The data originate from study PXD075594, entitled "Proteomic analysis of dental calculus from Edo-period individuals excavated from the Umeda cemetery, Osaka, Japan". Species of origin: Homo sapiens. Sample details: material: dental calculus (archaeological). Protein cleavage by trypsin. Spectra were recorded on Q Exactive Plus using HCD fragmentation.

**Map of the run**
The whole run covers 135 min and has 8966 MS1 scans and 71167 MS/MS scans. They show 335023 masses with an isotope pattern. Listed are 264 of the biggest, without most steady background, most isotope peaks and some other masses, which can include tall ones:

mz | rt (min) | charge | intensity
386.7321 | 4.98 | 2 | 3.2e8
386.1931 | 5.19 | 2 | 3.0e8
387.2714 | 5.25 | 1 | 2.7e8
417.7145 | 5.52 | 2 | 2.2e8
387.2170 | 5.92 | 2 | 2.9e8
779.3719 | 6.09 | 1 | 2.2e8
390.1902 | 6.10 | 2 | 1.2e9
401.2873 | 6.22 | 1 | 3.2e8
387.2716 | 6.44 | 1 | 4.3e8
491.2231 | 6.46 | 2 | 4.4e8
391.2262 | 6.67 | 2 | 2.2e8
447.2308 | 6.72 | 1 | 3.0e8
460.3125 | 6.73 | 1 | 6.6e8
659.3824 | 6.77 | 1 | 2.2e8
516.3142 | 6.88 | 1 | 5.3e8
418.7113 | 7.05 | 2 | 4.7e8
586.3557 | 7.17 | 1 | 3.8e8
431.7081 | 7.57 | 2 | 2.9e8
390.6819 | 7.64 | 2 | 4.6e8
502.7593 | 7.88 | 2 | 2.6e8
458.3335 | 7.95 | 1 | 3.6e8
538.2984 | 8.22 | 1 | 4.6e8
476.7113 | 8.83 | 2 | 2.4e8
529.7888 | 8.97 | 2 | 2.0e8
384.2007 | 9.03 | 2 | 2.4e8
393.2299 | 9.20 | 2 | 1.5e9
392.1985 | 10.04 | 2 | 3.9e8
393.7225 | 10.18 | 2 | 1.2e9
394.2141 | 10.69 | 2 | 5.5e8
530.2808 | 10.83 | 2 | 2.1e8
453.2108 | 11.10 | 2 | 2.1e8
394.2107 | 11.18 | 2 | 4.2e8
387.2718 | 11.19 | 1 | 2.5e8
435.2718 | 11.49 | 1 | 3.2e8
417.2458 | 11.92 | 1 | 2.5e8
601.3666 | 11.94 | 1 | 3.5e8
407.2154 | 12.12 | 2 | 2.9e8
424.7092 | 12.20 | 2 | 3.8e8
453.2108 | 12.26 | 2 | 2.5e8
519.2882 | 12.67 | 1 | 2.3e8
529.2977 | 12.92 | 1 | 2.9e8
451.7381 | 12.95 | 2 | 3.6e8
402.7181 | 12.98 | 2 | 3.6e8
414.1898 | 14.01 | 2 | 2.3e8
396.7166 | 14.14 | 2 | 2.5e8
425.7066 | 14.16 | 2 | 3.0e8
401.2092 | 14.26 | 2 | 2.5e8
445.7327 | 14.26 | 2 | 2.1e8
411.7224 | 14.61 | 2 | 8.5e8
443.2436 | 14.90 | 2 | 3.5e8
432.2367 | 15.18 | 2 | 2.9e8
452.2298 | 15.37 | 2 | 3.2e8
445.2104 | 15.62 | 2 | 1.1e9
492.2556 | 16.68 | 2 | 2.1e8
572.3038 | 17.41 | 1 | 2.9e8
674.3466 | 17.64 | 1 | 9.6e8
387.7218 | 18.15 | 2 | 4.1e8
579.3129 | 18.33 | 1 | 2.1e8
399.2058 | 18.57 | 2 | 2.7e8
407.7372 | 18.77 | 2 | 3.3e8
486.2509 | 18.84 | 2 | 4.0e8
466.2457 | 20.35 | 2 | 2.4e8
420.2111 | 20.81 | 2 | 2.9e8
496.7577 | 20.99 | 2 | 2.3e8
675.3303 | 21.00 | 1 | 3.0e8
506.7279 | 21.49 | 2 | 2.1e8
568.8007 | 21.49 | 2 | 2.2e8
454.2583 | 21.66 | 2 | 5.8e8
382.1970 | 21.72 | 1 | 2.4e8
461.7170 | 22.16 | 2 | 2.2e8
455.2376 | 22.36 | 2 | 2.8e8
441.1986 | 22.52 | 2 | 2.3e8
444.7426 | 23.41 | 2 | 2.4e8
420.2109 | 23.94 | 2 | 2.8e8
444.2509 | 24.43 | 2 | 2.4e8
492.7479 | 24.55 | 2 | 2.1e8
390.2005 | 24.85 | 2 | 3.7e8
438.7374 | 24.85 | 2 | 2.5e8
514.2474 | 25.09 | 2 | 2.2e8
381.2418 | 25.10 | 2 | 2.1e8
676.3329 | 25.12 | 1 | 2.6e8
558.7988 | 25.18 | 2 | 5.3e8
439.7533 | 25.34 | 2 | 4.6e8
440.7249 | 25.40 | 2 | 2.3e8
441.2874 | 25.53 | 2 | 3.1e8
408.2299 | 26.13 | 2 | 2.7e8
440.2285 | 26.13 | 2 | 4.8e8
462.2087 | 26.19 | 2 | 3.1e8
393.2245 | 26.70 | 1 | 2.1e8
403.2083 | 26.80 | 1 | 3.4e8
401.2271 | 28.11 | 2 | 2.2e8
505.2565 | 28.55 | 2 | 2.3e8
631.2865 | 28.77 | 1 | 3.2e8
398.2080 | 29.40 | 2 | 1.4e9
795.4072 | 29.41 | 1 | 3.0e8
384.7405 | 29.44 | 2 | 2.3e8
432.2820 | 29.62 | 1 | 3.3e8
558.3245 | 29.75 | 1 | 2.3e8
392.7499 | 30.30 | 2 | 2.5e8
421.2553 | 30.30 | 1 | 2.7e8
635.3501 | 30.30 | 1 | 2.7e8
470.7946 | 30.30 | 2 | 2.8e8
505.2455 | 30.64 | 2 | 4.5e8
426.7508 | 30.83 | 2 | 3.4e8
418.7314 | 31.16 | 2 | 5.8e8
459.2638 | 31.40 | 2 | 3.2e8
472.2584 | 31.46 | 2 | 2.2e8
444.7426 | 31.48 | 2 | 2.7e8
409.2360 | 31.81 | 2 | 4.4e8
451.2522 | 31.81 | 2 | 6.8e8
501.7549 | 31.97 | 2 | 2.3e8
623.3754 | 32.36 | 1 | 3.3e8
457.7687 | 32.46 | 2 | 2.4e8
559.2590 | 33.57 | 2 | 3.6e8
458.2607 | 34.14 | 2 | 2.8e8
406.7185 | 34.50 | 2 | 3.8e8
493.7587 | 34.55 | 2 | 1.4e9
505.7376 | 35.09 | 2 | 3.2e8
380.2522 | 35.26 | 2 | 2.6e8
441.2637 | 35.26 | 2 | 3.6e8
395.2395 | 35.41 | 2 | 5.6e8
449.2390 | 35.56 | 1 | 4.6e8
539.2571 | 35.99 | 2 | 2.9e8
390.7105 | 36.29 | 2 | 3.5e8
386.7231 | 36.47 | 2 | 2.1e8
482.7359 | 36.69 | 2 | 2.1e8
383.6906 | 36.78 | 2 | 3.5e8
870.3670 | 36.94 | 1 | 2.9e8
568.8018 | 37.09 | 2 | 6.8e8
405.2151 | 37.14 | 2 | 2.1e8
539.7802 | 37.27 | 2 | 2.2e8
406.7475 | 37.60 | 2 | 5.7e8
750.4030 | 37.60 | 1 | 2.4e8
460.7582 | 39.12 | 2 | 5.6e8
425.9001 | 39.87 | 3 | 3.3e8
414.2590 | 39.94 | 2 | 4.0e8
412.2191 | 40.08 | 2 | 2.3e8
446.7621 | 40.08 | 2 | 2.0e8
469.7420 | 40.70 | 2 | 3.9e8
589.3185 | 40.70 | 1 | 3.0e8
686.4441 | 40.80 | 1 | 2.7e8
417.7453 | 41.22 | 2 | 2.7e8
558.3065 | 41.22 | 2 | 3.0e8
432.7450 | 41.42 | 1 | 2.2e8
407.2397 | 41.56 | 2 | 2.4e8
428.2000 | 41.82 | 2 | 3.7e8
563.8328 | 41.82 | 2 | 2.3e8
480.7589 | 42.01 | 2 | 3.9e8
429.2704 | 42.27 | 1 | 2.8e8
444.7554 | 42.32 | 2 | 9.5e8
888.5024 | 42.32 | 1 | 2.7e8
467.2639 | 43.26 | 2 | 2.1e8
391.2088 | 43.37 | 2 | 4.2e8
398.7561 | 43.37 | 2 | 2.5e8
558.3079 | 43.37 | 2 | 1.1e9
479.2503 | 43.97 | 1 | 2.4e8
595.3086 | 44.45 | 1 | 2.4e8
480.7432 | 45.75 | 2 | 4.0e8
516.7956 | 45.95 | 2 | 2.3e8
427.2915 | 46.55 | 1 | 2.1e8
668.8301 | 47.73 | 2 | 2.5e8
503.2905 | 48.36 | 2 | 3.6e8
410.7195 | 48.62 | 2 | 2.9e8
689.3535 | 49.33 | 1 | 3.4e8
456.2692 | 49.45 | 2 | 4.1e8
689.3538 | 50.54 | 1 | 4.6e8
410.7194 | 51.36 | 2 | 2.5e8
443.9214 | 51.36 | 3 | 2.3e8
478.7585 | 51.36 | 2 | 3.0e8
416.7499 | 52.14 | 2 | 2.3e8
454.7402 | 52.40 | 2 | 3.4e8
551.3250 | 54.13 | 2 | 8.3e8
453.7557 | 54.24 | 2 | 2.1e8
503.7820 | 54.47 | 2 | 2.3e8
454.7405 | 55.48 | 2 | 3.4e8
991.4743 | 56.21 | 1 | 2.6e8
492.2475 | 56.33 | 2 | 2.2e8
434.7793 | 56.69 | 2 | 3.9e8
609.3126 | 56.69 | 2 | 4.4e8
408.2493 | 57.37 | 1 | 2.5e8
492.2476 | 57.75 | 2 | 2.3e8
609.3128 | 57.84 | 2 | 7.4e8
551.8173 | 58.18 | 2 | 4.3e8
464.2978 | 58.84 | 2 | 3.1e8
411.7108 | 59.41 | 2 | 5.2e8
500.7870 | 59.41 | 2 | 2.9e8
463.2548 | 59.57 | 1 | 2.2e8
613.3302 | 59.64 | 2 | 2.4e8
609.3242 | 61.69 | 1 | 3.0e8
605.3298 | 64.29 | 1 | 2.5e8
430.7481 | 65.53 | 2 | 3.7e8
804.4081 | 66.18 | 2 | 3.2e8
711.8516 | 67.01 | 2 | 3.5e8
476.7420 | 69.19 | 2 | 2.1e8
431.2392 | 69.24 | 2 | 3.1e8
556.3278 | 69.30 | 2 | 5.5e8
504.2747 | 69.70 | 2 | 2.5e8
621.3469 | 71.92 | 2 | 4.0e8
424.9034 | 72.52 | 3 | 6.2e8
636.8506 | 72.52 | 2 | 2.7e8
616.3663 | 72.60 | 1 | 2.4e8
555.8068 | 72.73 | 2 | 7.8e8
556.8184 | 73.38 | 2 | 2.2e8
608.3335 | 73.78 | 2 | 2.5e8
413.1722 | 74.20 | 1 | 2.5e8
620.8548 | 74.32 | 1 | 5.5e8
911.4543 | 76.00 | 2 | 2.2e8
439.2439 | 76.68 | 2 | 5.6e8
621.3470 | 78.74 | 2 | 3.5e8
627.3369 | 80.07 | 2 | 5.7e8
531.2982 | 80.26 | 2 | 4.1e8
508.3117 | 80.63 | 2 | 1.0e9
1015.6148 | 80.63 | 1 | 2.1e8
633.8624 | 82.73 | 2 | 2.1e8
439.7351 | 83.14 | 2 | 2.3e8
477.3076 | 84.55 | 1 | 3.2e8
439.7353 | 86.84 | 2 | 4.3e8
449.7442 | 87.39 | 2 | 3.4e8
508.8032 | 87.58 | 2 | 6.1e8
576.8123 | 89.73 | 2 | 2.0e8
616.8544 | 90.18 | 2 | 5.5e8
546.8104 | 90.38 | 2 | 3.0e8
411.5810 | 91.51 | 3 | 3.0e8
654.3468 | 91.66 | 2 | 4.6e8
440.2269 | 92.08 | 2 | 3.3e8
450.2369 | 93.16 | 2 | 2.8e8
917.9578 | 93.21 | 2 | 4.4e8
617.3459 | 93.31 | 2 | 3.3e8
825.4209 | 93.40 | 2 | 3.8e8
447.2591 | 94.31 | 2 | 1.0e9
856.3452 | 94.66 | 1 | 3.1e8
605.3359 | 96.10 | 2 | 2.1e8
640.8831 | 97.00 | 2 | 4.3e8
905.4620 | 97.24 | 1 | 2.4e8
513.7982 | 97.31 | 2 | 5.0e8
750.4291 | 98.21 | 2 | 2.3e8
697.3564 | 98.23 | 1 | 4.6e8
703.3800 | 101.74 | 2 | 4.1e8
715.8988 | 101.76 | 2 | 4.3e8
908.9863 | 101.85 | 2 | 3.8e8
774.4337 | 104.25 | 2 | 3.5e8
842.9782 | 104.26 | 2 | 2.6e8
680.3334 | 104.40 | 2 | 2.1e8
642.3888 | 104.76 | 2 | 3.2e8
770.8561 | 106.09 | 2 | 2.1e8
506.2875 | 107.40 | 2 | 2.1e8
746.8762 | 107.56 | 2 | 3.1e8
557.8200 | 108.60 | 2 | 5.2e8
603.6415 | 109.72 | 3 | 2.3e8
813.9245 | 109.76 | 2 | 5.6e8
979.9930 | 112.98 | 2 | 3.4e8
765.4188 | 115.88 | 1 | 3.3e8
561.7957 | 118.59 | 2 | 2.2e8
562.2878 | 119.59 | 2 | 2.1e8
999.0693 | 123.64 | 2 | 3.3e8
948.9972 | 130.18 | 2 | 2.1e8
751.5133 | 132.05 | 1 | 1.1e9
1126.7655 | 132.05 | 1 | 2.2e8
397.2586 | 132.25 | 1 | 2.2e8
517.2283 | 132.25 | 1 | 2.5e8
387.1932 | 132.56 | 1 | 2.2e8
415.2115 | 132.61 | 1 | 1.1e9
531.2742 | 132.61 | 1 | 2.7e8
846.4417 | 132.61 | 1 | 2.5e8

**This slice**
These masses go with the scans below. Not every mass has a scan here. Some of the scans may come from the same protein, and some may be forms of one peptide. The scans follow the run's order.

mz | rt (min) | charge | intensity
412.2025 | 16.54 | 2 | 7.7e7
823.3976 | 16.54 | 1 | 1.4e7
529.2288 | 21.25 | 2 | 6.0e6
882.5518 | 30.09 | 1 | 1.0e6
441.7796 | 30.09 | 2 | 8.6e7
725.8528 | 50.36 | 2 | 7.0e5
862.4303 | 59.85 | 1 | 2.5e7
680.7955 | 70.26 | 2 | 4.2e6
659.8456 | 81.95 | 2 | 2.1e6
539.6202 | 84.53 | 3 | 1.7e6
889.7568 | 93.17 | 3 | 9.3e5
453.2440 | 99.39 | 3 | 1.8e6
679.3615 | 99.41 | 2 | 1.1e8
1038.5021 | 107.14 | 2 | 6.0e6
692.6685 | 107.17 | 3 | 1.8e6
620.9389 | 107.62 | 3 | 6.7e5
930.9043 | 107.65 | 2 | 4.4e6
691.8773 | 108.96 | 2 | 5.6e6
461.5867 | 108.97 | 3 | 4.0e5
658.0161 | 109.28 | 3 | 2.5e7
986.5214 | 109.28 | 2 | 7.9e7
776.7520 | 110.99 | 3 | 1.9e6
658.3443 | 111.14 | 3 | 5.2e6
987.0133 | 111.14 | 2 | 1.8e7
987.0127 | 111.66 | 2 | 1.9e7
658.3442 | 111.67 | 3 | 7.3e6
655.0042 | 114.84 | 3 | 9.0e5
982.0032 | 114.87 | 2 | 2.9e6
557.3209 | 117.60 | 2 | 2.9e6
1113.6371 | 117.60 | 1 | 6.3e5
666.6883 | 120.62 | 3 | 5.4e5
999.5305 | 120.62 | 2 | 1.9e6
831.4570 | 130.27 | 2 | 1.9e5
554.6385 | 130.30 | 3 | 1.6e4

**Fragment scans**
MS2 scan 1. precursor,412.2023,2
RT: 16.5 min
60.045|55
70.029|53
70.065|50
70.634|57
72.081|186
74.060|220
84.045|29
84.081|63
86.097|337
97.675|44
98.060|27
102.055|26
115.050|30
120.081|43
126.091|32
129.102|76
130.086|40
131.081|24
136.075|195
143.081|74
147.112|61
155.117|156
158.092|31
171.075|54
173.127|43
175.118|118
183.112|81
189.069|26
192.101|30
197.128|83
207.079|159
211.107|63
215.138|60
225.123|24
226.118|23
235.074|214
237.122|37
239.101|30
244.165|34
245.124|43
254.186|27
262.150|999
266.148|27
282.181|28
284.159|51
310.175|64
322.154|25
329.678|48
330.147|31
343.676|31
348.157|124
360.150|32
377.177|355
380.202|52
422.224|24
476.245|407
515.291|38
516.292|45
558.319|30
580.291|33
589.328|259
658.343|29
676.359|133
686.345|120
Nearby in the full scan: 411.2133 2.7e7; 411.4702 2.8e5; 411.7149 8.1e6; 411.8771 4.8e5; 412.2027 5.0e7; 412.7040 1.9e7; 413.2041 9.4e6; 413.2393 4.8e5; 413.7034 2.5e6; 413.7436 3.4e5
Fragment ions: 175.118 = y1, 262.150 = y2, 377.177 = y3, 476.245 = y4, 589.328 = y5, 676.359 = y6, 235.074 = b2, 348.157 = b3, 158.092 = y1-17, 245.124 = y2-17, 360.150 = y3-17, 658.343 = y6-18, 329.678 = y6-18^2, 171.075 = b2-64, 284.159 = b3-64, 330.147 = b3-18, 207.079 = a2, 380.202 = precursor-64^2, 60.045 = imm. S, 72.081 = imm. V, 86.097 = imm. L/I
Ranking:
1. M(+15.99)SLVN(+0.98)SR (99%)
Source protein: Cystatin-S (CST4, P01036) (or a close relative)

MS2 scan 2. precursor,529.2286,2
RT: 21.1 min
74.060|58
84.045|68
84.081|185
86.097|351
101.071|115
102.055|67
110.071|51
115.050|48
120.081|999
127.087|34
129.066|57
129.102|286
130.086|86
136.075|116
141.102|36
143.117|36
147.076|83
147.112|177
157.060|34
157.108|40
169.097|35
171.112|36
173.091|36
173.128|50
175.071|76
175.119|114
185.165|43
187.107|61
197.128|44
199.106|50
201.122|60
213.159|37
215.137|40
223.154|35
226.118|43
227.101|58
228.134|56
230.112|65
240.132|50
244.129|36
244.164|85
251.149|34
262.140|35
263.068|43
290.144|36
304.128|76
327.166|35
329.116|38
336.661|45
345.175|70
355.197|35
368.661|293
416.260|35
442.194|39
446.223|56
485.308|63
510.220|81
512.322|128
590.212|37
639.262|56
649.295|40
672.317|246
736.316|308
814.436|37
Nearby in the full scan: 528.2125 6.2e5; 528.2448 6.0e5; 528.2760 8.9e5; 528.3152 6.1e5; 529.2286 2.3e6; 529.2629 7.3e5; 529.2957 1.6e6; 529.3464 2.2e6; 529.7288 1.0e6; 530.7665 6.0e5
Fragment ions: 147.112 = y1, 262.140 = y2, 510.220 = y4, 639.262 = y5, 736.316 = y6, 368.661 = y6^2, 442.194 = y7^2, 175.071 = b2, 129.102 = y1-18, 130.086 = y1-17, 244.129 = y2-18, 345.175 = y3-64, 446.223 = y4-64, 672.317 = y6-64, 336.661 = y6-64^2, 157.060 = b2-18, 304.128 = b3-18, 147.076 = a2, 199.106 = int(PE-28), 227.101 = int(PE), 263.068 = int(M(+15.99)N(+0.98)), 590.212 = int(PETM(+15.99)N(+0.98)), 74.060 = imm. T, 84.045 = imm. E-18, 84.081 = imm. K-17, 102.055 = imm. E, 120.081 = imm. F
Ranking:
1. SSFPETM(+15.99)N(+0.98)K (99%)
Source protein: Protein LEG1 homolog (LEG1, Q6P5S2)

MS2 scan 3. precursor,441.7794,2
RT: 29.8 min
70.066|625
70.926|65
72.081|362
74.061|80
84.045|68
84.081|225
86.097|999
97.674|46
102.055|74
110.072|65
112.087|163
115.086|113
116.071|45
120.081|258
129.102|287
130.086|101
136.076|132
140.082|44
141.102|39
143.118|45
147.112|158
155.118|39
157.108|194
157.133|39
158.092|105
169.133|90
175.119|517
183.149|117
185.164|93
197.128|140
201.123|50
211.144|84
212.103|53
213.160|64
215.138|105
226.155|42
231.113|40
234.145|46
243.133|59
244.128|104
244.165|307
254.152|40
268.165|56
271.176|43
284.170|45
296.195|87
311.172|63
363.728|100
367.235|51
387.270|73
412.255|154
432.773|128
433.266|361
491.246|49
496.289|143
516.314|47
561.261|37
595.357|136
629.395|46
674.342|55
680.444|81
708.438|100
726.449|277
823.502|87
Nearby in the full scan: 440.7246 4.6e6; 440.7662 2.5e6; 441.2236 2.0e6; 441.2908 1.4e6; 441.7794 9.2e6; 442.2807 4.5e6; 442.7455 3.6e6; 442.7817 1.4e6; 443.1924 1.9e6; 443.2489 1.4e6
Fragment ions: 175.119 = y1, 387.270 = y3, 516.314 = y4, 629.395 = y5, 726.449 = y6, 363.728 = y6^2, 496.289 = b4, 595.357 = b5, 708.438 = b6, 157.108 = y1-18, 158.092 = y1-17, 271.176 = y2-17, 680.444 = a6, 432.773 = precursor-18^2, 433.266 = precursor-17^2, 183.149 = int(PL-28), 185.164 = int(VL-28), 211.144 = int(PL), 213.160 = int(VL), 215.138 = int(LQ(+0.98)-28), 243.133 = int(LQ(+0.98)), 70.066 = imm. P, 72.081 = imm. V, 86.097 = imm. L/I, 112.087 = imm. R-17
Ranking:
1. RPLQ(+0.98)VLR (99%)
Source protein: Cystatin-S (CST4, P01036)

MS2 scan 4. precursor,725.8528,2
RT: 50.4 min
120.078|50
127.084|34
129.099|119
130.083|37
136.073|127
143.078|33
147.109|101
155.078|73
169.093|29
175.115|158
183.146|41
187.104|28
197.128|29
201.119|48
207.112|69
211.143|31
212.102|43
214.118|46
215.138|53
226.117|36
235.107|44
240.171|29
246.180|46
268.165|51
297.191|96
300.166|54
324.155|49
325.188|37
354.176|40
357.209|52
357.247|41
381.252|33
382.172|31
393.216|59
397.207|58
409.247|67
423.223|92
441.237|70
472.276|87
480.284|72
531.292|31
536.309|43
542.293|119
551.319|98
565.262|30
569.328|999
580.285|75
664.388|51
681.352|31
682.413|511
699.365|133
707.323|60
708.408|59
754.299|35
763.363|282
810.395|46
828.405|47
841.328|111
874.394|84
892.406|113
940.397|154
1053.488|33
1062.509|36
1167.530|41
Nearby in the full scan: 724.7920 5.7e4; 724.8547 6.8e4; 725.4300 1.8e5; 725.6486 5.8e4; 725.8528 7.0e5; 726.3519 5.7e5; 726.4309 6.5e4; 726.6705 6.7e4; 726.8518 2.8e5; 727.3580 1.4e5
Fragment ions: 246.180 = y2, 393.216 = y3, 565.262 = y5, 763.363 = y7, 892.406 = y8, 1062.509 = y10, 580.285 = y11^2, 235.107 = b2, 699.365 = y7-64, 828.405 = y8-64, 874.394 = y8-18, 207.112 = a2
Ranking:
1. AYGPGIEPTGN(+0.98)M(+15.99)VK (90%)
Source protein: Filamin-A (FLNA, P21333)

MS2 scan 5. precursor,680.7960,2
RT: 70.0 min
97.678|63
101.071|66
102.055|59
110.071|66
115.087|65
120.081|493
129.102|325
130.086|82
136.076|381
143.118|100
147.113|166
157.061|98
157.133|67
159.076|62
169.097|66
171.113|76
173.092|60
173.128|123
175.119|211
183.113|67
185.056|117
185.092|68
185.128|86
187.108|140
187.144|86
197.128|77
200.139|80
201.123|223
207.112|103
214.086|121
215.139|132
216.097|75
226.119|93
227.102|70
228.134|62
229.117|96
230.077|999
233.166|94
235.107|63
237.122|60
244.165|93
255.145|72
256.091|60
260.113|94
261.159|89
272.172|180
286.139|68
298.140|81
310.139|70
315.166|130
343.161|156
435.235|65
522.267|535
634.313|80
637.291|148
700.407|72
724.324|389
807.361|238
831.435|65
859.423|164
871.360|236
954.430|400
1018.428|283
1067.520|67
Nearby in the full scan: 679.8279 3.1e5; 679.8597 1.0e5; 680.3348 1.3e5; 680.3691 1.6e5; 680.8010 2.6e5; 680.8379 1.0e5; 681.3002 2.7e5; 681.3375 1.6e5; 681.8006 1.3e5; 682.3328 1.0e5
Fragment ions: 175.119 = y1, 272.172 = y2, 435.235 = y3, 522.267 = y4, 637.291 = y5, 724.324 = y6, 871.360 = y7, 1018.428 = y8, 230.077 = b2, 343.161 = b3, 255.145 = y2-17, 807.361 = y7-64, 954.430 = y8-64, 1067.520 = y9-64, 315.166 = a3, 201.123 = int(N(+0.98)I-28), 229.117 = int(N(+0.98)I), 233.166 = int(IF-28), 261.159 = int(IF), 120.081 = imm. F, 136.076 = imm. Y
Ranking:
1. NN(+0.98)IFM(+15.99)SN(+0.98)SYPR (60%)
2. N(+0.98)NIFM(+15.99)SN(+0.98)SYPR (40%)
These differ only in where the modification sits.
Source protein: Myeloperoxidase (MPO, P05164)

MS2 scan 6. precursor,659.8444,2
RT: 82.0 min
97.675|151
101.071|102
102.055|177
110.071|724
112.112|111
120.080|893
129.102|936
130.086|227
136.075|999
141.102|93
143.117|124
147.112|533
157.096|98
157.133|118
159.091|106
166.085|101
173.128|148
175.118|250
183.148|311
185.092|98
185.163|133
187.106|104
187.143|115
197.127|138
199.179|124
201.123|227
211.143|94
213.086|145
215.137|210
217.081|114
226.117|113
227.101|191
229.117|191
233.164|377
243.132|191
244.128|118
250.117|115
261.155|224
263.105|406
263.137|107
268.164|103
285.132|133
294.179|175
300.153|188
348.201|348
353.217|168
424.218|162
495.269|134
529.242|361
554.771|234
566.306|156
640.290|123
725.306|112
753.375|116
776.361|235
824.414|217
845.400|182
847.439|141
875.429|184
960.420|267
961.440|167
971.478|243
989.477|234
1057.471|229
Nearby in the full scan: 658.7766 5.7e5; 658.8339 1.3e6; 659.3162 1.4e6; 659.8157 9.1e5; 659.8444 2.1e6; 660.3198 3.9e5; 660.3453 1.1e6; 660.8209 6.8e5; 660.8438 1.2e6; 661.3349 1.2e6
Fragment ions: 147.112 = y1, 261.155 = y2, 424.218 = y3, 640.290 = y5, 753.375 = y6, 824.414 = y7, 971.478 = y8, 554.771 = y9^2, 211.143 = b2, 348.201 = b3, 495.269 = b4, 566.306 = b5, 129.102 = y1-18, 130.086 = y1-17, 244.128 = y2-17, 183.148 = a2, 173.128 = int(IS-28), 201.123 = int(IS), 217.081 = int(SE), 285.132 = int(HF), 102.055 = imm. E, 110.071 = imm. H, 120.080 = imm. F, 136.075 = imm. Y
Ranking:
1. (+26.02)-ALHFAISEYNK (85%)
Source protein: Cystatin-S (CST4, P01036) (or a close relative)

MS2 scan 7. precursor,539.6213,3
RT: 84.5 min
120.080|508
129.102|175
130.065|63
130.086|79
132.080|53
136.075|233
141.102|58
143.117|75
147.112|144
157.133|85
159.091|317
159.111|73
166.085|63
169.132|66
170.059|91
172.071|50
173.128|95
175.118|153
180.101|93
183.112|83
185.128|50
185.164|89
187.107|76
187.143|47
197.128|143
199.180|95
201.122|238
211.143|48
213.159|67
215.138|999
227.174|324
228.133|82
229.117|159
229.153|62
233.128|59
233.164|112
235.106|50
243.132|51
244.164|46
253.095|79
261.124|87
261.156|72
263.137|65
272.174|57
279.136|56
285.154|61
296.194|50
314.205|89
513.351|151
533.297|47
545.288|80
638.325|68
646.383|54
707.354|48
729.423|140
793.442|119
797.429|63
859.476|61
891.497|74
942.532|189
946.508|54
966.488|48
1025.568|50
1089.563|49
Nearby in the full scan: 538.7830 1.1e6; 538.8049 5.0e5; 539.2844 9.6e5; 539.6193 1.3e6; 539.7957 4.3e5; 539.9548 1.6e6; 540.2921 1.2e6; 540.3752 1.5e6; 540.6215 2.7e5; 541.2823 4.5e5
Fragment ions: 175.118 = y1, 513.351 = y4, 729.423 = y6, 942.532 = y9, 1089.563 = y10, 545.288 = y10^2, 638.325 = y11^2, 229.117 = b2, 1025.568 = y10-64, 201.122 = a2, 314.205 = a3, 159.091 = imm. W
Ranking:
1. IDIWM(+15.99)GGVSEPLKR (99%)
Source protein: Myeloperoxidase (MPO, P05164)

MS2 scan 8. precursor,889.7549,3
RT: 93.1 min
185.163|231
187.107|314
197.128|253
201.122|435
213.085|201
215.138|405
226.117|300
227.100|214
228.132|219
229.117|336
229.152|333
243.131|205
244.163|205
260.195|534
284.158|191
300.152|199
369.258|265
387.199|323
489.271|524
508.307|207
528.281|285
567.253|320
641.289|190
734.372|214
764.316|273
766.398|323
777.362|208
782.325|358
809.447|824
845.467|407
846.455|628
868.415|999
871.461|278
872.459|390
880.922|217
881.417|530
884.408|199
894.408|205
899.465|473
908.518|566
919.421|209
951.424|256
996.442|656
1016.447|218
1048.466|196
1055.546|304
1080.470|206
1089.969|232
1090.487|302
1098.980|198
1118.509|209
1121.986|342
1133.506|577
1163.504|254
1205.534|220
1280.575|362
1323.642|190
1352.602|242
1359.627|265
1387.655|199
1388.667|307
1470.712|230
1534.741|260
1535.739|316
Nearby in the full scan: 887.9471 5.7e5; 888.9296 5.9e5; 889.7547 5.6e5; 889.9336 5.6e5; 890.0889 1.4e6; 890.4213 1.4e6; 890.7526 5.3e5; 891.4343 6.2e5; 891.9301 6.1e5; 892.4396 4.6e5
Fragment ions: 260.195 = y2, 508.307 = y4, 766.398 = y6, 881.417 = y7, 996.442 = y8, 1133.506 = y9, 567.253 = y9^2, 1280.575 = y10, 369.258 = b3, 809.447 = b7, 908.518 = b8, 1055.546 = b9, 528.281 = b9^2, 1387.655 = b12, 1534.741 = b13, 951.424 = b16^2, 1080.470 = b18^2, 1121.986 = b19-18^2, 185.163 = a2, 868.415 = precursor-64^3, 1388.667 = b12 M+1, 1535.739 = b13 M+1
Ranking:
1. LVRPEVDVM(+15.99)C(+57.02)TAFHDN(+0.98)EETFLK (99%)
Source protein: Albumin (ALB, P02768)

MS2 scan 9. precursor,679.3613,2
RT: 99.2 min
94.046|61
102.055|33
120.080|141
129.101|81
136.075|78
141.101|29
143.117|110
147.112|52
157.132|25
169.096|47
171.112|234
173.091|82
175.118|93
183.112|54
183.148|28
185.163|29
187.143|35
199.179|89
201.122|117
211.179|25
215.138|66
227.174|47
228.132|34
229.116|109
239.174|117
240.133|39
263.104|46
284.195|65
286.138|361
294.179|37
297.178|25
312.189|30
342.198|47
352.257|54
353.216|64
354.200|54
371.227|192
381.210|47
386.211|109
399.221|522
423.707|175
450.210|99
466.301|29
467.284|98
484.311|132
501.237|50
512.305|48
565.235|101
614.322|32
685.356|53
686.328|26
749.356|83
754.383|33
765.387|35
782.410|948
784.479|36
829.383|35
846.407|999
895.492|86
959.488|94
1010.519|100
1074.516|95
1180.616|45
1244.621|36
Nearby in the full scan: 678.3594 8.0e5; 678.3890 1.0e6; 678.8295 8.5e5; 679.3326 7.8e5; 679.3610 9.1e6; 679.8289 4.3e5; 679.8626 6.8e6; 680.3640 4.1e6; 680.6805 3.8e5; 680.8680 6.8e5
Fragment ions: 175.118 = y1, 450.210 = y3, 565.235 = y4, 749.356 = y6, 846.407 = y7, 423.707 = y7^2, 959.488 = y8, 1074.516 = y9, 1244.621 = y11, 171.112 = b2, 284.195 = b3, 399.221 = b4, 512.305 = b5, 386.211 = y3-64, 501.237 = y4-64, 614.322 = y5-64, 685.356 = y6-64, 782.410 = y7-64, 829.383 = y7-17, 895.492 = y8-64, 1010.519 = y9-64, 1180.616 = y11-64, 381.210 = b4-18, 143.117 = a2, 371.227 = a4, 484.311 = a5, 141.101 = int(PA-28), 169.096 = int(PA), 201.122 = int(LD-28), 229.116 = int(LD), 286.138 = int(GLD), 342.198 = int(LDL)
Ranking:
1. IGLDLPALN(+0.98)M(+15.99)QR (95%)
Source protein: Myeloperoxidase (MPO, P05164)

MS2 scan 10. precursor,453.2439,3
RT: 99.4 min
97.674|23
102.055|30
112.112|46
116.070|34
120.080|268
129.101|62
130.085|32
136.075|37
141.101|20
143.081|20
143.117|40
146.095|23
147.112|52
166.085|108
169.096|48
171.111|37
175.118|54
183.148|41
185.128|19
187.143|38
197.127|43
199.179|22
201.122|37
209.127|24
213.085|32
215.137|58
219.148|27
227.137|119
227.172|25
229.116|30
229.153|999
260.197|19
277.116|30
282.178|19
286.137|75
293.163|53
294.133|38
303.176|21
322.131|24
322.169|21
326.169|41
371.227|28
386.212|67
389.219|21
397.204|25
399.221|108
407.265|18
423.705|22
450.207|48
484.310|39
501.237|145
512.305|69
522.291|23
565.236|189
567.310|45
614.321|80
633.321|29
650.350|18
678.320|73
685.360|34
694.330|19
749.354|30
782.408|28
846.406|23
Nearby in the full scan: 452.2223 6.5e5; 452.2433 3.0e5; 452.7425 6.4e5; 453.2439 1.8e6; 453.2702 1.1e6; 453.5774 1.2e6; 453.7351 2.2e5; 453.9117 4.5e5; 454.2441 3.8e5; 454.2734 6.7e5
The same neutral mass as scan 9, in a different charge state and at about the same time. Recurring here: that scan's b4, b5, y1, y3, y4, y6, y7 and y7^2.
Fragment ions: 175.118 = y1, 303.176 = y2, 450.207 = y3, 565.236 = y4, 678.320 = y5, 749.354 = y6, 846.406 = y7, 423.705 = y7^2, 171.111 = b2, 399.221 = b4, 512.305 = b5, 386.212 = y3-64, 501.237 = y4-64, 614.321 = y5-64, 685.360 = y6-64, 782.408 = y7-64, 143.117 = a2, 371.227 = a4, 484.310 = a5
Ranking:
1. IGLDLPALN(+0.98)M(+15.99)QR (98%)
Source protein: Myeloperoxidase (MPO, P05164)

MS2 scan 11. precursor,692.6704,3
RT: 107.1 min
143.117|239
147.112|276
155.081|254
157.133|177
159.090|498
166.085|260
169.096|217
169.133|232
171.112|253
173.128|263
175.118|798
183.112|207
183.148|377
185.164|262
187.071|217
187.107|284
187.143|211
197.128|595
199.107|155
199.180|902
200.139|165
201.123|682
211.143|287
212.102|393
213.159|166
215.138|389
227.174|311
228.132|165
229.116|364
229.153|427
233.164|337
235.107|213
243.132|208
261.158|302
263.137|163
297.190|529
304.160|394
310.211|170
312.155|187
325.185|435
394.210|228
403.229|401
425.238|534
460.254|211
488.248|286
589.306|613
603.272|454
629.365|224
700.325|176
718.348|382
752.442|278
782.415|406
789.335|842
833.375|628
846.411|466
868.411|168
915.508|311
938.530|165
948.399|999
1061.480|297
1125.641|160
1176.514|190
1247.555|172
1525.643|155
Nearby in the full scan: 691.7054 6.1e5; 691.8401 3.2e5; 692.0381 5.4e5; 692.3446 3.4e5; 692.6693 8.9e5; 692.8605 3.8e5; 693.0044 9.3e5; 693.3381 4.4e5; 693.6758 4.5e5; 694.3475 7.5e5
Fragment ions: 175.118 = y1, 304.160 = y2, 403.229 = y3, 589.306 = y4, 718.348 = y5, 833.375 = y6, 948.399 = y7, 1061.480 = y8, 1176.514 = y9, 1247.555 = y10, 1525.643 = y12, 227.174 = b2, 199.180 = a2, 212.102 = int(PGG), 228.132 = int(GGI), 325.185 = int(IPGG), 488.248 = int(PGGIY), 603.272 = int(PGGIYD), 159.090 = imm. W
Ranking:
1. IIPGGIYDADLN(+0.98)DEWVQ(+0.98)R (99%)
Source protein: Cystatin-S (CST4, P01036)

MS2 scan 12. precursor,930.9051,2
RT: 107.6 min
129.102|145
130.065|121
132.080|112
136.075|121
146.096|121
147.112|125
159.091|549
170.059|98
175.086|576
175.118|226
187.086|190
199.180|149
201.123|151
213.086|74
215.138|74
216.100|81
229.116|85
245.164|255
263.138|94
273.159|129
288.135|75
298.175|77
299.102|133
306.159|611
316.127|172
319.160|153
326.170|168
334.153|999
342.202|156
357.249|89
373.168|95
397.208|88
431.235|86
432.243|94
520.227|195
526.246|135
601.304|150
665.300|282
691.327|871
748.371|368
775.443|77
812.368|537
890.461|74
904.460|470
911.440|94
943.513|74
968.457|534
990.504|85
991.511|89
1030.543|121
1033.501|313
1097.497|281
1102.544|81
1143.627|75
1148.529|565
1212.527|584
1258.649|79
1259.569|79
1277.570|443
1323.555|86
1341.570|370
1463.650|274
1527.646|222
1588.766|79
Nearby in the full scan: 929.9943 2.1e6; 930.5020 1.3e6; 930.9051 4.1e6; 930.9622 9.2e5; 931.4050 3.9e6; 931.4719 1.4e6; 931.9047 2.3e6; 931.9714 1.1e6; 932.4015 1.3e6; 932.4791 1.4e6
Fragment ions: 175.118 = y1, 431.235 = y3, 665.300 = y5, 812.368 = y6, 911.440 = y7, 968.457 = y8, 1097.497 = y9, 1212.527 = y10, 1341.570 = y11, 1527.646 = y12, 334.153 = b2, 520.227 = b3, 601.304 = y5-64, 748.371 = y6-64, 904.460 = y8-64, 1033.501 = y9-64, 1148.529 = y10-64, 1277.570 = y11-64, 1323.555 = y11-18, 1463.650 = y12-64, 306.159 = a2, 159.091 = imm. W
Ranking:
1. FWWEN(+0.98)EGVFSM(+15.99)QQR (99%)
Source protein: Myeloperoxidase (MPO, P05164)

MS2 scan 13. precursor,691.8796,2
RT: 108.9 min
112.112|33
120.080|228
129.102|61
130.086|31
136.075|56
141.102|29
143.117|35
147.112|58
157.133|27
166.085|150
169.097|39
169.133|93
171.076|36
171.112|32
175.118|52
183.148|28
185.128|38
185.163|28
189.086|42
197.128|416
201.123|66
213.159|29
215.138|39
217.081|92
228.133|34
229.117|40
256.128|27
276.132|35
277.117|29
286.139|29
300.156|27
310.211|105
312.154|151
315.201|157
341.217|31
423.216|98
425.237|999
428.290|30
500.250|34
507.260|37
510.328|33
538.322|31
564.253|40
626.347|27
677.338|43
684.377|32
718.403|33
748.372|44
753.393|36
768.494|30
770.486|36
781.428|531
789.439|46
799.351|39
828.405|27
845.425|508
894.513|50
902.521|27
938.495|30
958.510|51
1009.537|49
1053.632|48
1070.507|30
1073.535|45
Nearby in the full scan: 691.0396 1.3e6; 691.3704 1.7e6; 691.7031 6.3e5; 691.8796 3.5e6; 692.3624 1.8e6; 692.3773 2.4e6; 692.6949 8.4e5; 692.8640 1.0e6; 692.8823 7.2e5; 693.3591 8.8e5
Fragment ions: 175.118 = y1, 564.253 = y4, 677.338 = y5, 748.372 = y6, 845.425 = y7, 423.216 = y7^2, 958.510 = y8, 1073.535 = y9, 197.128 = b2, 310.211 = b3, 425.237 = b4, 538.322 = b5, 684.377 = y6-64, 781.428 = y7-64, 828.405 = y7-17, 894.513 = y8-64, 1009.537 = y9-64, 112.112 = a1, 169.133 = a2, 510.328 = a5, 141.102 = int(PA-28), 143.117 = int(GL-28), 157.133 = int(AL-28), 169.097 = int(PA), 171.112 = int(GL), 185.128 = int(AL), 201.123 = int(LD-28), 228.133 = int(LN), 229.117 = int(LD), 286.139 = int(GLD)
Ranking:
1. (+26.02)-IGLDLPALNM(+15.99)QR (90%)
Source protein: Myeloperoxidase (MPO, P05164)

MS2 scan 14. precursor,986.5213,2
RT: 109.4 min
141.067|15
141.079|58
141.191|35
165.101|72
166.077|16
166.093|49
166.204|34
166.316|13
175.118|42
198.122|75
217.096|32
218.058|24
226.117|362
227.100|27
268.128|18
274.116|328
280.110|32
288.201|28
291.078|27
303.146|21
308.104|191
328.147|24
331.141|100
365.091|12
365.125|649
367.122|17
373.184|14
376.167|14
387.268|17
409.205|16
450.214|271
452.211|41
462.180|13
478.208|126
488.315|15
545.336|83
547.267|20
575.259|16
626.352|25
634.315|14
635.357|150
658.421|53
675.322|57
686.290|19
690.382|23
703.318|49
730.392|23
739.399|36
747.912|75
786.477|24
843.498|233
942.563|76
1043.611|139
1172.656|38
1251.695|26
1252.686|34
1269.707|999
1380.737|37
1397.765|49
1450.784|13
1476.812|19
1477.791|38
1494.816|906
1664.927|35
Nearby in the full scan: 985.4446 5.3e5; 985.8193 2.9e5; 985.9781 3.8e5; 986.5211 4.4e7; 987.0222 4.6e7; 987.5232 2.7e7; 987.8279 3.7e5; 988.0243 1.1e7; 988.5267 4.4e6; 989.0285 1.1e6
Fragment ions: 175.118 = y1, 288.201 = y2, 387.268 = y3, 488.315 = y4, 545.336 = y5, 658.421 = y6, 786.477 = y7, 843.498 = y8, 942.563 = y9, 1043.611 = y10, 1172.656 = y11, 1269.707 = y12, 635.357 = y12^2, 1397.765 = y13, 1494.816 = y14, 747.912 = y14^2, 1664.927 = y16, 308.104 = b2, 365.125 = b3, 478.208 = b4, 575.259 = b5, 703.318 = b6, 1251.695 = y12-18, 1252.686 = y12-17, 626.352 = y12-18^2, 1380.737 = y13-17, 690.382 = y13-18^2, 1476.812 = y14-18, 1477.791 = y14-17, 739.399 = y14-17^2, 686.290 = b6-17, 280.110 = a2, 450.214 = a4, 547.267 = a5, 675.322 = a6, 198.122 = int(PQ-28), 218.058 = int(C(+57.02)G), 226.117 = int(PQ), 227.100 = int(PE), 328.147 = int(PET), 331.141 = int(C(+57.02)GL), 452.211 = int(PQPE)
Ranking:
1. FC(+57.02)GLPQPETVGQLGTVLR (99%)
Source protein: Myeloperoxidase (MPO, P05164)

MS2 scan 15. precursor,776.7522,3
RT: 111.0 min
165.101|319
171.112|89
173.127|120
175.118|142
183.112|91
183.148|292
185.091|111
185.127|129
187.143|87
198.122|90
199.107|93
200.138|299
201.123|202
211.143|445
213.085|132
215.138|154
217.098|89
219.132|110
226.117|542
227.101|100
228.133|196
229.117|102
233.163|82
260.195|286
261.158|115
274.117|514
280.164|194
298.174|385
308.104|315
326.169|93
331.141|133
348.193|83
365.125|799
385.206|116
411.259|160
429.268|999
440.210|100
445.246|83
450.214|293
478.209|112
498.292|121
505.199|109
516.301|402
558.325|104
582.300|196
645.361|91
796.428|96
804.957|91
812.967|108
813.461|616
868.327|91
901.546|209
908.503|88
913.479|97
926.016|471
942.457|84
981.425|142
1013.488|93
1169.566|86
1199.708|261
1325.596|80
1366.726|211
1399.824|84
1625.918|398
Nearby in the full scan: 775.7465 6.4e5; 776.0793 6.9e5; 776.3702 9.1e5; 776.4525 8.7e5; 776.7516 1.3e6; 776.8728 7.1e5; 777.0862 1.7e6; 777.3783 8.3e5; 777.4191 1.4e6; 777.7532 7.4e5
Compared with scan 14, this peptide measures about 356.21 Da heavier. Shared peaks include that scan's b2, b3 and b4. Shifted by that mass, divided by the ion's charge: that scan's y5 to 901.546 (y8 here), y8 to 1199.708 (y11 here), y10 to 1399.824 (y13 here), y12 to 1625.918 (y15 here), y12^2 to 813.461 (y15^2 here).
Fragment ions: 260.195 = y2, 901.546 = y8, 1199.708 = y11, 1399.824 = y13, 1625.918 = y15, 813.461 = y15^2, 926.016 = y17^2, 308.104 = b2, 365.125 = b3, 478.209 = b4, 804.957 = y15-17^2, 450.214 = a4, 331.141 = int(C(+57.02)GL)
Ranking:
1. FC(+57.02)GLPQPETVGQLGTVLRN(+0.98)LK (85%)
Source protein: Myeloperoxidase (MPO, P05164)

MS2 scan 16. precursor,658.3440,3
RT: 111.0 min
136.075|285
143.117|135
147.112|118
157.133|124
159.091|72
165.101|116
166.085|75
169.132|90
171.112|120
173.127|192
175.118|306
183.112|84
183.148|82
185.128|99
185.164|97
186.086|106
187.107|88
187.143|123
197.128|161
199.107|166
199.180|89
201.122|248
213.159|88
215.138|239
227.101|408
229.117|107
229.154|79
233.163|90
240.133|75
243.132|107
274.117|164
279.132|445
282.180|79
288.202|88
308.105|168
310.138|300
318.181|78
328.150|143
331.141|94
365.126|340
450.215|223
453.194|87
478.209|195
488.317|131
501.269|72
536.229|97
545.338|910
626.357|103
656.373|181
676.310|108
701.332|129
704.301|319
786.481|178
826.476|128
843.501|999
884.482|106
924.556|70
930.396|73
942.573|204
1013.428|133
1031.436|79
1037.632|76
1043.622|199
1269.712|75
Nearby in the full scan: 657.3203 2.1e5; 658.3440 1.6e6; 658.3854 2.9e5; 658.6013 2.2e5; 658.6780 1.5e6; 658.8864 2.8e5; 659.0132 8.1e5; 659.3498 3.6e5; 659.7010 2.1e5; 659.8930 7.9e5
Relative to scan 14, the neutral mass is about 0.98 Da heavier. Shared peaks include that scan's y2, y4, y5, y7, y8, y9, y10 and y12. Moved by the same mass: scan 14's b6 to 704.301.
Fragment ions: 175.118 = y1, 288.202 = y2, 488.317 = y4, 545.338 = y5, 786.481 = y7, 843.501 = y8, 942.573 = y9, 1043.622 = y10, 1269.712 = y12, 308.105 = b2, 365.126 = b3, 478.209 = b4, 704.301 = b6, 930.396 = b8, 1031.436 = b9, 826.476 = y8-17, 924.556 = y9-18, 626.357 = y12-18^2, 1013.428 = b9-18, 450.215 = a4, 676.310 = a6, 143.117 = int(GL-28), 171.112 = int(GL), 173.127 = int(TV-28), 183.112 = int(TV-18), 185.164 = int(VL-28), 186.086 = int(GQ), 199.107 = int(PQ(+0.98)-28), 201.122 = int(TV), 213.159 = int(VL), 227.101 = int(PQ(+0.98)), 310.138 = int(PET-18), 328.150 = int(PET), 331.141 = int(C(+57.02)GL), 453.194 = int(PQ(+0.98)PE)
Ranking:
1. FC(+57.02)GLPQ(+0.98)PETVGQLGTVLR (95%)
Source protein: Myeloperoxidase (MPO, P05164)

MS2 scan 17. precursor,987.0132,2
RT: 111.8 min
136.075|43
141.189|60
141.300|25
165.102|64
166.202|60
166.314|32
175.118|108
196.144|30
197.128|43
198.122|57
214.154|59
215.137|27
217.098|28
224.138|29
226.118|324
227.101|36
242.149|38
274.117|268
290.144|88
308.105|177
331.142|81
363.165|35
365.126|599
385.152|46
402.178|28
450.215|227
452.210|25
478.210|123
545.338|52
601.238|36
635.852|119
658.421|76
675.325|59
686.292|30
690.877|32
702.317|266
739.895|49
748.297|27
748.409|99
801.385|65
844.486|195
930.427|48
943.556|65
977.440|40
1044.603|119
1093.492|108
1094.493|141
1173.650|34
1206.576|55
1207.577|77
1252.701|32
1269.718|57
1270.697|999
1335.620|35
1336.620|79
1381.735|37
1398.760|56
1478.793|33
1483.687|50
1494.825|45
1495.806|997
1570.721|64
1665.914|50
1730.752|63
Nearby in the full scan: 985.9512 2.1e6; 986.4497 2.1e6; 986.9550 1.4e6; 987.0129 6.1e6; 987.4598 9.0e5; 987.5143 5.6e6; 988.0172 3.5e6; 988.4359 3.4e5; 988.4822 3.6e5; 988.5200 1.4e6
Same neutral mass as scan 16, at another charge. A modification may sit on another residue here, which would move the fragments between the two sites. Recurring here: scan 16's b2, b3, b4, y1 and y5.
Fragment ions: 175.118 = y1, 545.338 = y5, 658.421 = y6, 844.486 = y8, 943.556 = y9, 1044.603 = y10, 1173.650 = y11, 1270.697 = y12, 635.852 = y12^2, 1398.760 = y13, 1495.806 = y14, 748.409 = y14^2, 1665.914 = y16, 308.105 = b2, 365.126 = b3, 478.210 = b4, 1381.735 = y13-17, 690.877 = y13-18^2, 1478.793 = y14-17, 739.895 = y14-17^2, 686.292 = b6-17, 450.215 = a4, 198.122 = int(PQ-28), 226.118 = int(PQ), 227.101 = int(PE), 331.142 = int(C(+57.02)GL), 452.210 = int(PQPE)
Ranking:
1. FC(+57.02)GLPQPETVGQ(+0.98)LGTVLR (98%)
Source protein: Myeloperoxidase (MPO, P05164)

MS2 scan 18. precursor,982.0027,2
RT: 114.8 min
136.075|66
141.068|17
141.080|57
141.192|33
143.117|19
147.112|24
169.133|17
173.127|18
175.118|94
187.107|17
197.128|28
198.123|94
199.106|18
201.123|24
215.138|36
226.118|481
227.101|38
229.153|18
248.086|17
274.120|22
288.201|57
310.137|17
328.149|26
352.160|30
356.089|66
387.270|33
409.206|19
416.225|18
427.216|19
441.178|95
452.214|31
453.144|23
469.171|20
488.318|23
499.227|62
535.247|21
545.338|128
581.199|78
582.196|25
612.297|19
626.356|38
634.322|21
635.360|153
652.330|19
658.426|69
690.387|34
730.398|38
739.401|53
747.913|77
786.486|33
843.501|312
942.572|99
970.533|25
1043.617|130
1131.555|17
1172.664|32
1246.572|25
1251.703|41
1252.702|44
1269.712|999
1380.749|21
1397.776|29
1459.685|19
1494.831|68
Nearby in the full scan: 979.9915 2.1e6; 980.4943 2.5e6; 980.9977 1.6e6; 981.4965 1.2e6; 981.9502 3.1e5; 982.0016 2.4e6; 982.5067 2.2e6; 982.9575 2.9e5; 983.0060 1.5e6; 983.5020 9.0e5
Against scan 14, this peptide measures about 9.04 Da lighter. Shared peaks include scan 14's y9, y10, y11, y12, y12^2, y13, y14 and y14^2. Shifted by that mass: that scan's b3 to 356.089, b4 to 469.171.
Fragment ions: 175.118 = y1, 288.201 = y2, 387.270 = y3, 488.318 = y4, 545.338 = y5, 658.426 = y6, 786.486 = y7, 843.501 = y8, 942.572 = y9, 1043.617 = y10, 1172.664 = y11, 1269.712 = y12, 635.360 = y12^2, 1397.776 = y13, 1494.831 = y14, 747.913 = y14^2, 356.089 = b3, 469.171 = b4, 1251.703 = y12-18, 1252.702 = y12-17, 626.356 = y12-18^2, 1380.749 = y13-17, 690.387 = y13-18^2, 739.401 = y14-17^2, 441.178 = a4, 173.127 = int(TV-28), 198.123 = int(PQ-28), 199.106 = int(PE-28), 201.123 = int(TV), 226.118 = int(PQ), 227.101 = int(PE), 310.137 = int(PET-18), 328.149 = int(PET), 427.216 = int(PETV), 452.214 = int(PQPE), 612.297 = int(PETVGQ), 652.330 = int(PQPETV)
Ranking:
1. FC(+47.98)GLPQPETVGQLGTVLR (85%)
Source protein: Myeloperoxidase (MPO, P05164)

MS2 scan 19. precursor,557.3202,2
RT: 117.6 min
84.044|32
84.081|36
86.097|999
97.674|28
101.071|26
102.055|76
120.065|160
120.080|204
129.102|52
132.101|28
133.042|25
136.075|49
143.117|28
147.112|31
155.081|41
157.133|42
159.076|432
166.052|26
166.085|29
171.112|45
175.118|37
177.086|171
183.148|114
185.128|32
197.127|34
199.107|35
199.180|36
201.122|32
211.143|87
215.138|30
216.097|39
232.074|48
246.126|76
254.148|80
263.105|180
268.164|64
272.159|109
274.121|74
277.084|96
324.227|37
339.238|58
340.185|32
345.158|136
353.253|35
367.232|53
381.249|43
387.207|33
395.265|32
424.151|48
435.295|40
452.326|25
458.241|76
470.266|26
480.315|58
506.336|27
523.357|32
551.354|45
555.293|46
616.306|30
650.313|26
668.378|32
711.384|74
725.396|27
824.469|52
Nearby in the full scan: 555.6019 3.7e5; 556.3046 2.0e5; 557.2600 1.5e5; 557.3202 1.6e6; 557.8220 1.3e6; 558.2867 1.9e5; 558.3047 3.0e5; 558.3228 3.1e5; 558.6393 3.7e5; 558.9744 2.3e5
Fragment ions: 120.065 = y1, 177.086 = y2, 254.148 = b3, 367.232 = b4, 480.315 = b5, 551.354 = b6, 711.384 = b7, 824.469 = b8, 102.055 = y1-18, 159.076 = y2-18, 272.159 = y3-18, 616.306 = y6-18, 129.102 = a2, 339.238 = a4, 523.357 = a6, 143.117 = int(IG-28), 155.081 = int(GP), 157.133 = int(LA-28), 171.112 = int(IG), 183.148 = int(PL-28), 185.128 = int(LA), 211.143 = int(PL), 232.074 = int(AC(+57.02)), 246.126 = int(C(+57.02)I-28), 268.164 = int(GPL), 274.121 = int(C(+57.02)I), 324.227 = int(PLL), 345.158 = int(LAC(+57.02)), 381.249 = int(GPLL), 387.207 = int(C(+57.02)II), 395.265 = int(PLLA), 458.241 = int(LLAC(+57.02)), 555.293 = int(PLLAC(+57.02)), 668.378 = int(PLLAC(+57.02)I), 86.097 = imm. L/I, 133.042 = imm. C(cam)
Ranking:
1. VGPLLAC(+57.02)IIGT (99%)
Source protein: Myeloperoxidase (MPO, P05164)

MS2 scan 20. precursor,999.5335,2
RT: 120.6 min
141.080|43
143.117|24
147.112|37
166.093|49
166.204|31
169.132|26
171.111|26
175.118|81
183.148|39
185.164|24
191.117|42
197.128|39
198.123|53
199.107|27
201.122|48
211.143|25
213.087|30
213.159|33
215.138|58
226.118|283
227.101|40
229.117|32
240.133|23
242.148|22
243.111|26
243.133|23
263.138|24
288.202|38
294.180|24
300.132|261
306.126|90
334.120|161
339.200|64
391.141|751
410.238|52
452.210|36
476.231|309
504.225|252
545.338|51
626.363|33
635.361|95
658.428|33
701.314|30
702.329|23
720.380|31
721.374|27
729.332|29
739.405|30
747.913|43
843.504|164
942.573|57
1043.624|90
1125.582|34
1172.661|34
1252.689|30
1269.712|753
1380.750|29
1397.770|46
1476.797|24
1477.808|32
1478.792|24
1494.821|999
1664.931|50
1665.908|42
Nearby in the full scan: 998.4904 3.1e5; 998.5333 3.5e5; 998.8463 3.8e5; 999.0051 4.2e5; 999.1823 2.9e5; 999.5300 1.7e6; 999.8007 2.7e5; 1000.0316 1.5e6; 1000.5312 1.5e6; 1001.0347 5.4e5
Against scan 14, this peptide measures about 26.02 Da heavier. Recurring here: scan 14's y10, y11, y12, y12^2, y13, y14, y14^2 and y16. Moved by the same mass: that scan's b2 to 334.120, b3 to 391.141, b4 to 504.225, b6 to 729.332.
Fragment ions: 175.118 = y1, 288.202 = y2, 545.338 = y5, 658.428 = y6, 843.504 = y8, 942.573 = y9, 1043.624 = y10, 1172.661 = y11, 1269.712 = y12, 635.361 = y12^2, 1397.770 = y13, 1494.821 = y14, 747.913 = y14^2, 1664.931 = y16, 334.120 = b2, 391.141 = b3, 504.225 = b4, 729.332 = b6, 1252.689 = y12-17, 626.363 = y12-18^2, 1380.750 = y13-17, 1476.797 = y14-18, 1477.808 = y14-17, 739.405 = y14-17^2, 306.126 = a2, 476.231 = a4, 143.117 = int(GL-28), 171.111 = int(GL), 183.148 = int(LP-28), 185.164 = int(VL-28), 198.123 = int(PQ-28), 199.107 = int(PE-28), 201.122 = int(TV), 211.143 = int(LP), 213.159 = int(VL), 226.118 = int(PQ), 227.101 = int(PE), 242.148 = int(QL), 339.200 = int(LPQ), 452.210 = int(PQPE)
Ranking:
1. (+26.02)-FC(+57.02)GLPQPETVGQLGTVLR (90%)
Source protein: Myeloperoxidase (MPO, P05164)

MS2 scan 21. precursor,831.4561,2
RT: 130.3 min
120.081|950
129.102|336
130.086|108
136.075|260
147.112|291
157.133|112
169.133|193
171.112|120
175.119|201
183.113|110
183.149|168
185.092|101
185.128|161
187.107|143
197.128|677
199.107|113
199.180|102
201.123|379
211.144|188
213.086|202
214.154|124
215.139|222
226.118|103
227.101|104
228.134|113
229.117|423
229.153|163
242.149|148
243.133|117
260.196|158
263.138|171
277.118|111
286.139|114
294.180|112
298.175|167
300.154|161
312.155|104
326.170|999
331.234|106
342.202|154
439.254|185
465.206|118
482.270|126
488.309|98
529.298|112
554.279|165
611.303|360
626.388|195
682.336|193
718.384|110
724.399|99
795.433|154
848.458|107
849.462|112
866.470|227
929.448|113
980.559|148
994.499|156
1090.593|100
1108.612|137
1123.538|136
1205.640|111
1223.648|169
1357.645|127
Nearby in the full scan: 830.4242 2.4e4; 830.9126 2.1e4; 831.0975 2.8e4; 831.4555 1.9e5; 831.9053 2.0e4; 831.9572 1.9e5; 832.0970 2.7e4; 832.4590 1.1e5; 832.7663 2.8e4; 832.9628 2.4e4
Fragment ions: 147.112 = y1, 260.196 = y2, 488.309 = y4, 229.117 = b2, 342.202 = b3, 129.102 = y1-18, 130.086 = y1-17, 201.123 = a2, 286.139 = int(ADV), 300.154 = int(LAD), 120.081 = imm. F
Ranking:
1. N(+0.98)LLADVETFVADILK (50%)
Source protein: Src kinase-associated phosphoprotein 2 (SKAP2, O75563), if the peptide is right

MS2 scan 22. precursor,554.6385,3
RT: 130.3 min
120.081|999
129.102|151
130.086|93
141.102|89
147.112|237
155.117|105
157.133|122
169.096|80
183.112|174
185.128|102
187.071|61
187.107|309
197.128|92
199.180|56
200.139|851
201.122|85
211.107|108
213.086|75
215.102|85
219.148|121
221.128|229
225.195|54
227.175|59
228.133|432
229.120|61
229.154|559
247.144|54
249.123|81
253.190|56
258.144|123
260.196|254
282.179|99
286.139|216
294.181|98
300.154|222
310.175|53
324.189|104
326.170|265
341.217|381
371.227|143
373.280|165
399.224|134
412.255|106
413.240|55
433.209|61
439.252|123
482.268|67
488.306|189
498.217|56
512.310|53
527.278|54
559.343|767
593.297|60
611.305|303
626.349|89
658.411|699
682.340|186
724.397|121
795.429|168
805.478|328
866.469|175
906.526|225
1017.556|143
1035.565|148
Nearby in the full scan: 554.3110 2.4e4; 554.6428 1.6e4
Fragment ions: 147.112 = y1, 260.196 = y2, 373.280 = y3, 488.306 = y4, 559.343 = y5, 658.411 = y6, 805.478 = y7, 906.526 = y8, 1035.565 = y9, 228.133 = b2, 341.217 = b3, 412.255 = b4, 527.278 = b5, 626.349 = b6, 129.102 = y1-18, 130.086 = y1-17, 1017.556 = y9-18, 211.107 = b2-17, 324.189 = b3-17, 200.139 = a2, 157.133 = int(LA-28), 185.128 = int(LA), 187.071 = int(AD), 187.107 = int(DV-28), 199.180 = int(LL-28), 215.102 = int(DV), 219.148 = int(FV-28), 221.128 = int(TF-28), 227.175 = int(LL), 247.144 = int(FV), 249.123 = int(TF), 286.139 = int(ADV), 300.154 = int(LAD), 399.224 = int(LADV), 413.240 = int(LLAD), 433.209 = int(FVAD), 120.081 = imm. F
Ranking:
1. NLLADVETFVADILK selected as M+1 (80%)
Source protein: Src kinase-associated phosphoprotein 2 (SKAP2, O75563), if the peptide is right

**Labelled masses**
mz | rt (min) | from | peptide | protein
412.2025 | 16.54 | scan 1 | M(+15.99)SLVN(+0.98)SR | CST4 (or a close relative)
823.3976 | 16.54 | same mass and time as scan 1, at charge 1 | M(+15.99)SLVN(+0.98)SR | CST4 (or a close relative)
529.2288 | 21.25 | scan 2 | SSFPETM(+15.99)N(+0.98)K | LEG1
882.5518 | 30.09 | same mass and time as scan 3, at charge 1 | RPLQ(+0.98)VLR | CST4
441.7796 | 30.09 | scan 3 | RPLQ(+0.98)VLR | CST4
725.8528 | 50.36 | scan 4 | AYGPGIEPTGN(+0.98)M(+15.99)VK | FLNA
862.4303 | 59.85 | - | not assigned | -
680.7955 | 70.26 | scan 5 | NN(+0.98)IFM(+15.99)SN(+0.98)SYPR (site uncertain) | MPO
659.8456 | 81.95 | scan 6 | (+26.02)-ALHFAISEYNK | CST4 (or a close relative)
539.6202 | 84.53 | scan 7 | IDIWM(+15.99)GGVSEPLKR | MPO
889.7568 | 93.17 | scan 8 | LVRPEVDVM(+15.99)C(+57.02)TAFHDN(+0.98)EETFLK | ALB
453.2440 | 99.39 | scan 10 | IGLDLPALN(+0.98)M(+15.99)QR | MPO
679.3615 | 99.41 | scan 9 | IGLDLPALN(+0.98)M(+15.99)QR | MPO
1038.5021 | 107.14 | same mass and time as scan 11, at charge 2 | IIPGGIYDADLN(+0.98)DEWVQ(+0.98)R | CST4
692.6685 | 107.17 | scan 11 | IIPGGIYDADLN(+0.98)DEWVQ(+0.98)R | CST4
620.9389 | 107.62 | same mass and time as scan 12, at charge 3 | FWWEN(+0.98)EGVFSM(+15.99)QQR | MPO
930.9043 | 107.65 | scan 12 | FWWEN(+0.98)EGVFSM(+15.99)QQR | MPO
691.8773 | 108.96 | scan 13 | (+26.02)-IGLDLPALNM(+15.99)QR | MPO
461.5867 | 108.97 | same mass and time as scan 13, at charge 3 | (+26.02)-IGLDLPALNM(+15.99)QR | MPO
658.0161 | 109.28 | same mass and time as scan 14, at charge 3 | FC(+57.02)GLPQPETVGQLGTVLR | MPO
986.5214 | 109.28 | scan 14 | FC(+57.02)GLPQPETVGQLGTVLR | MPO
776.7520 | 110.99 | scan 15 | FC(+57.02)GLPQPETVGQLGTVLRN(+0.98)LK | MPO
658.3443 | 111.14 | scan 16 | FC(+57.02)GLPQ(+0.98)PETVGQLGTVLR | MPO
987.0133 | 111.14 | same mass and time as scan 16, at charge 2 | FC(+57.02)GLPQ(+0.98)PETVGQLGTVLR | MPO
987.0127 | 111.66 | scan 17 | FC(+57.02)GLPQPETVGQ(+0.98)LGTVLR | MPO
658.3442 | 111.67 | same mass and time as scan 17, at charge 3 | FC(+57.02)GLPQPETVGQ(+0.98)LGTVLR | MPO
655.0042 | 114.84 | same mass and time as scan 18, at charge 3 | FC(+47.98)GLPQPETVGQLGTVLR | MPO
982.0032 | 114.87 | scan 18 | FC(+47.98)GLPQPETVGQLGTVLR | MPO
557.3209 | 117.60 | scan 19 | VGPLLAC(+57.02)IIGT | MPO
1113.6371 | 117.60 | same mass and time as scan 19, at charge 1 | VGPLLAC(+57.02)IIGT | MPO
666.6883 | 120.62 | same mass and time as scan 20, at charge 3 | (+26.02)-FC(+57.02)GLPQPETVGQLGTVLR | MPO
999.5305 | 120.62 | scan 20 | (+26.02)-FC(+57.02)GLPQPETVGQLGTVLR | MPO
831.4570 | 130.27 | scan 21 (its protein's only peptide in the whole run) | N(+0.98)LLADVETFVADILK (uncertain) | SKAP2, if the peptide is right (rests on one peptide)
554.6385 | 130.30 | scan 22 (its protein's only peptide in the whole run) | NLLADVETFVADILK selected as M+1 (uncertain) | SKAP2, if the peptide is right (rests on one peptide)

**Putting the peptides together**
- Scans 1, 3, 6 and 11: 4 peptides of Cystatin-S (CST4, P01036). These scans cover residues 29-57, 66-72 and 131-137 of its 141 residues. 2 of the peptides could also come from a close relative.
- Scans 5, 7, 9, 10, 12, 13, 14, 15, 16, 17, 18, 19 and 20: 7 peptides of Myeloperoxidase (MPO, P05164). These scans cover residues 579-590, 605-625, 640-653, 657-667, 678-691 and 715-725 of its 745 residues.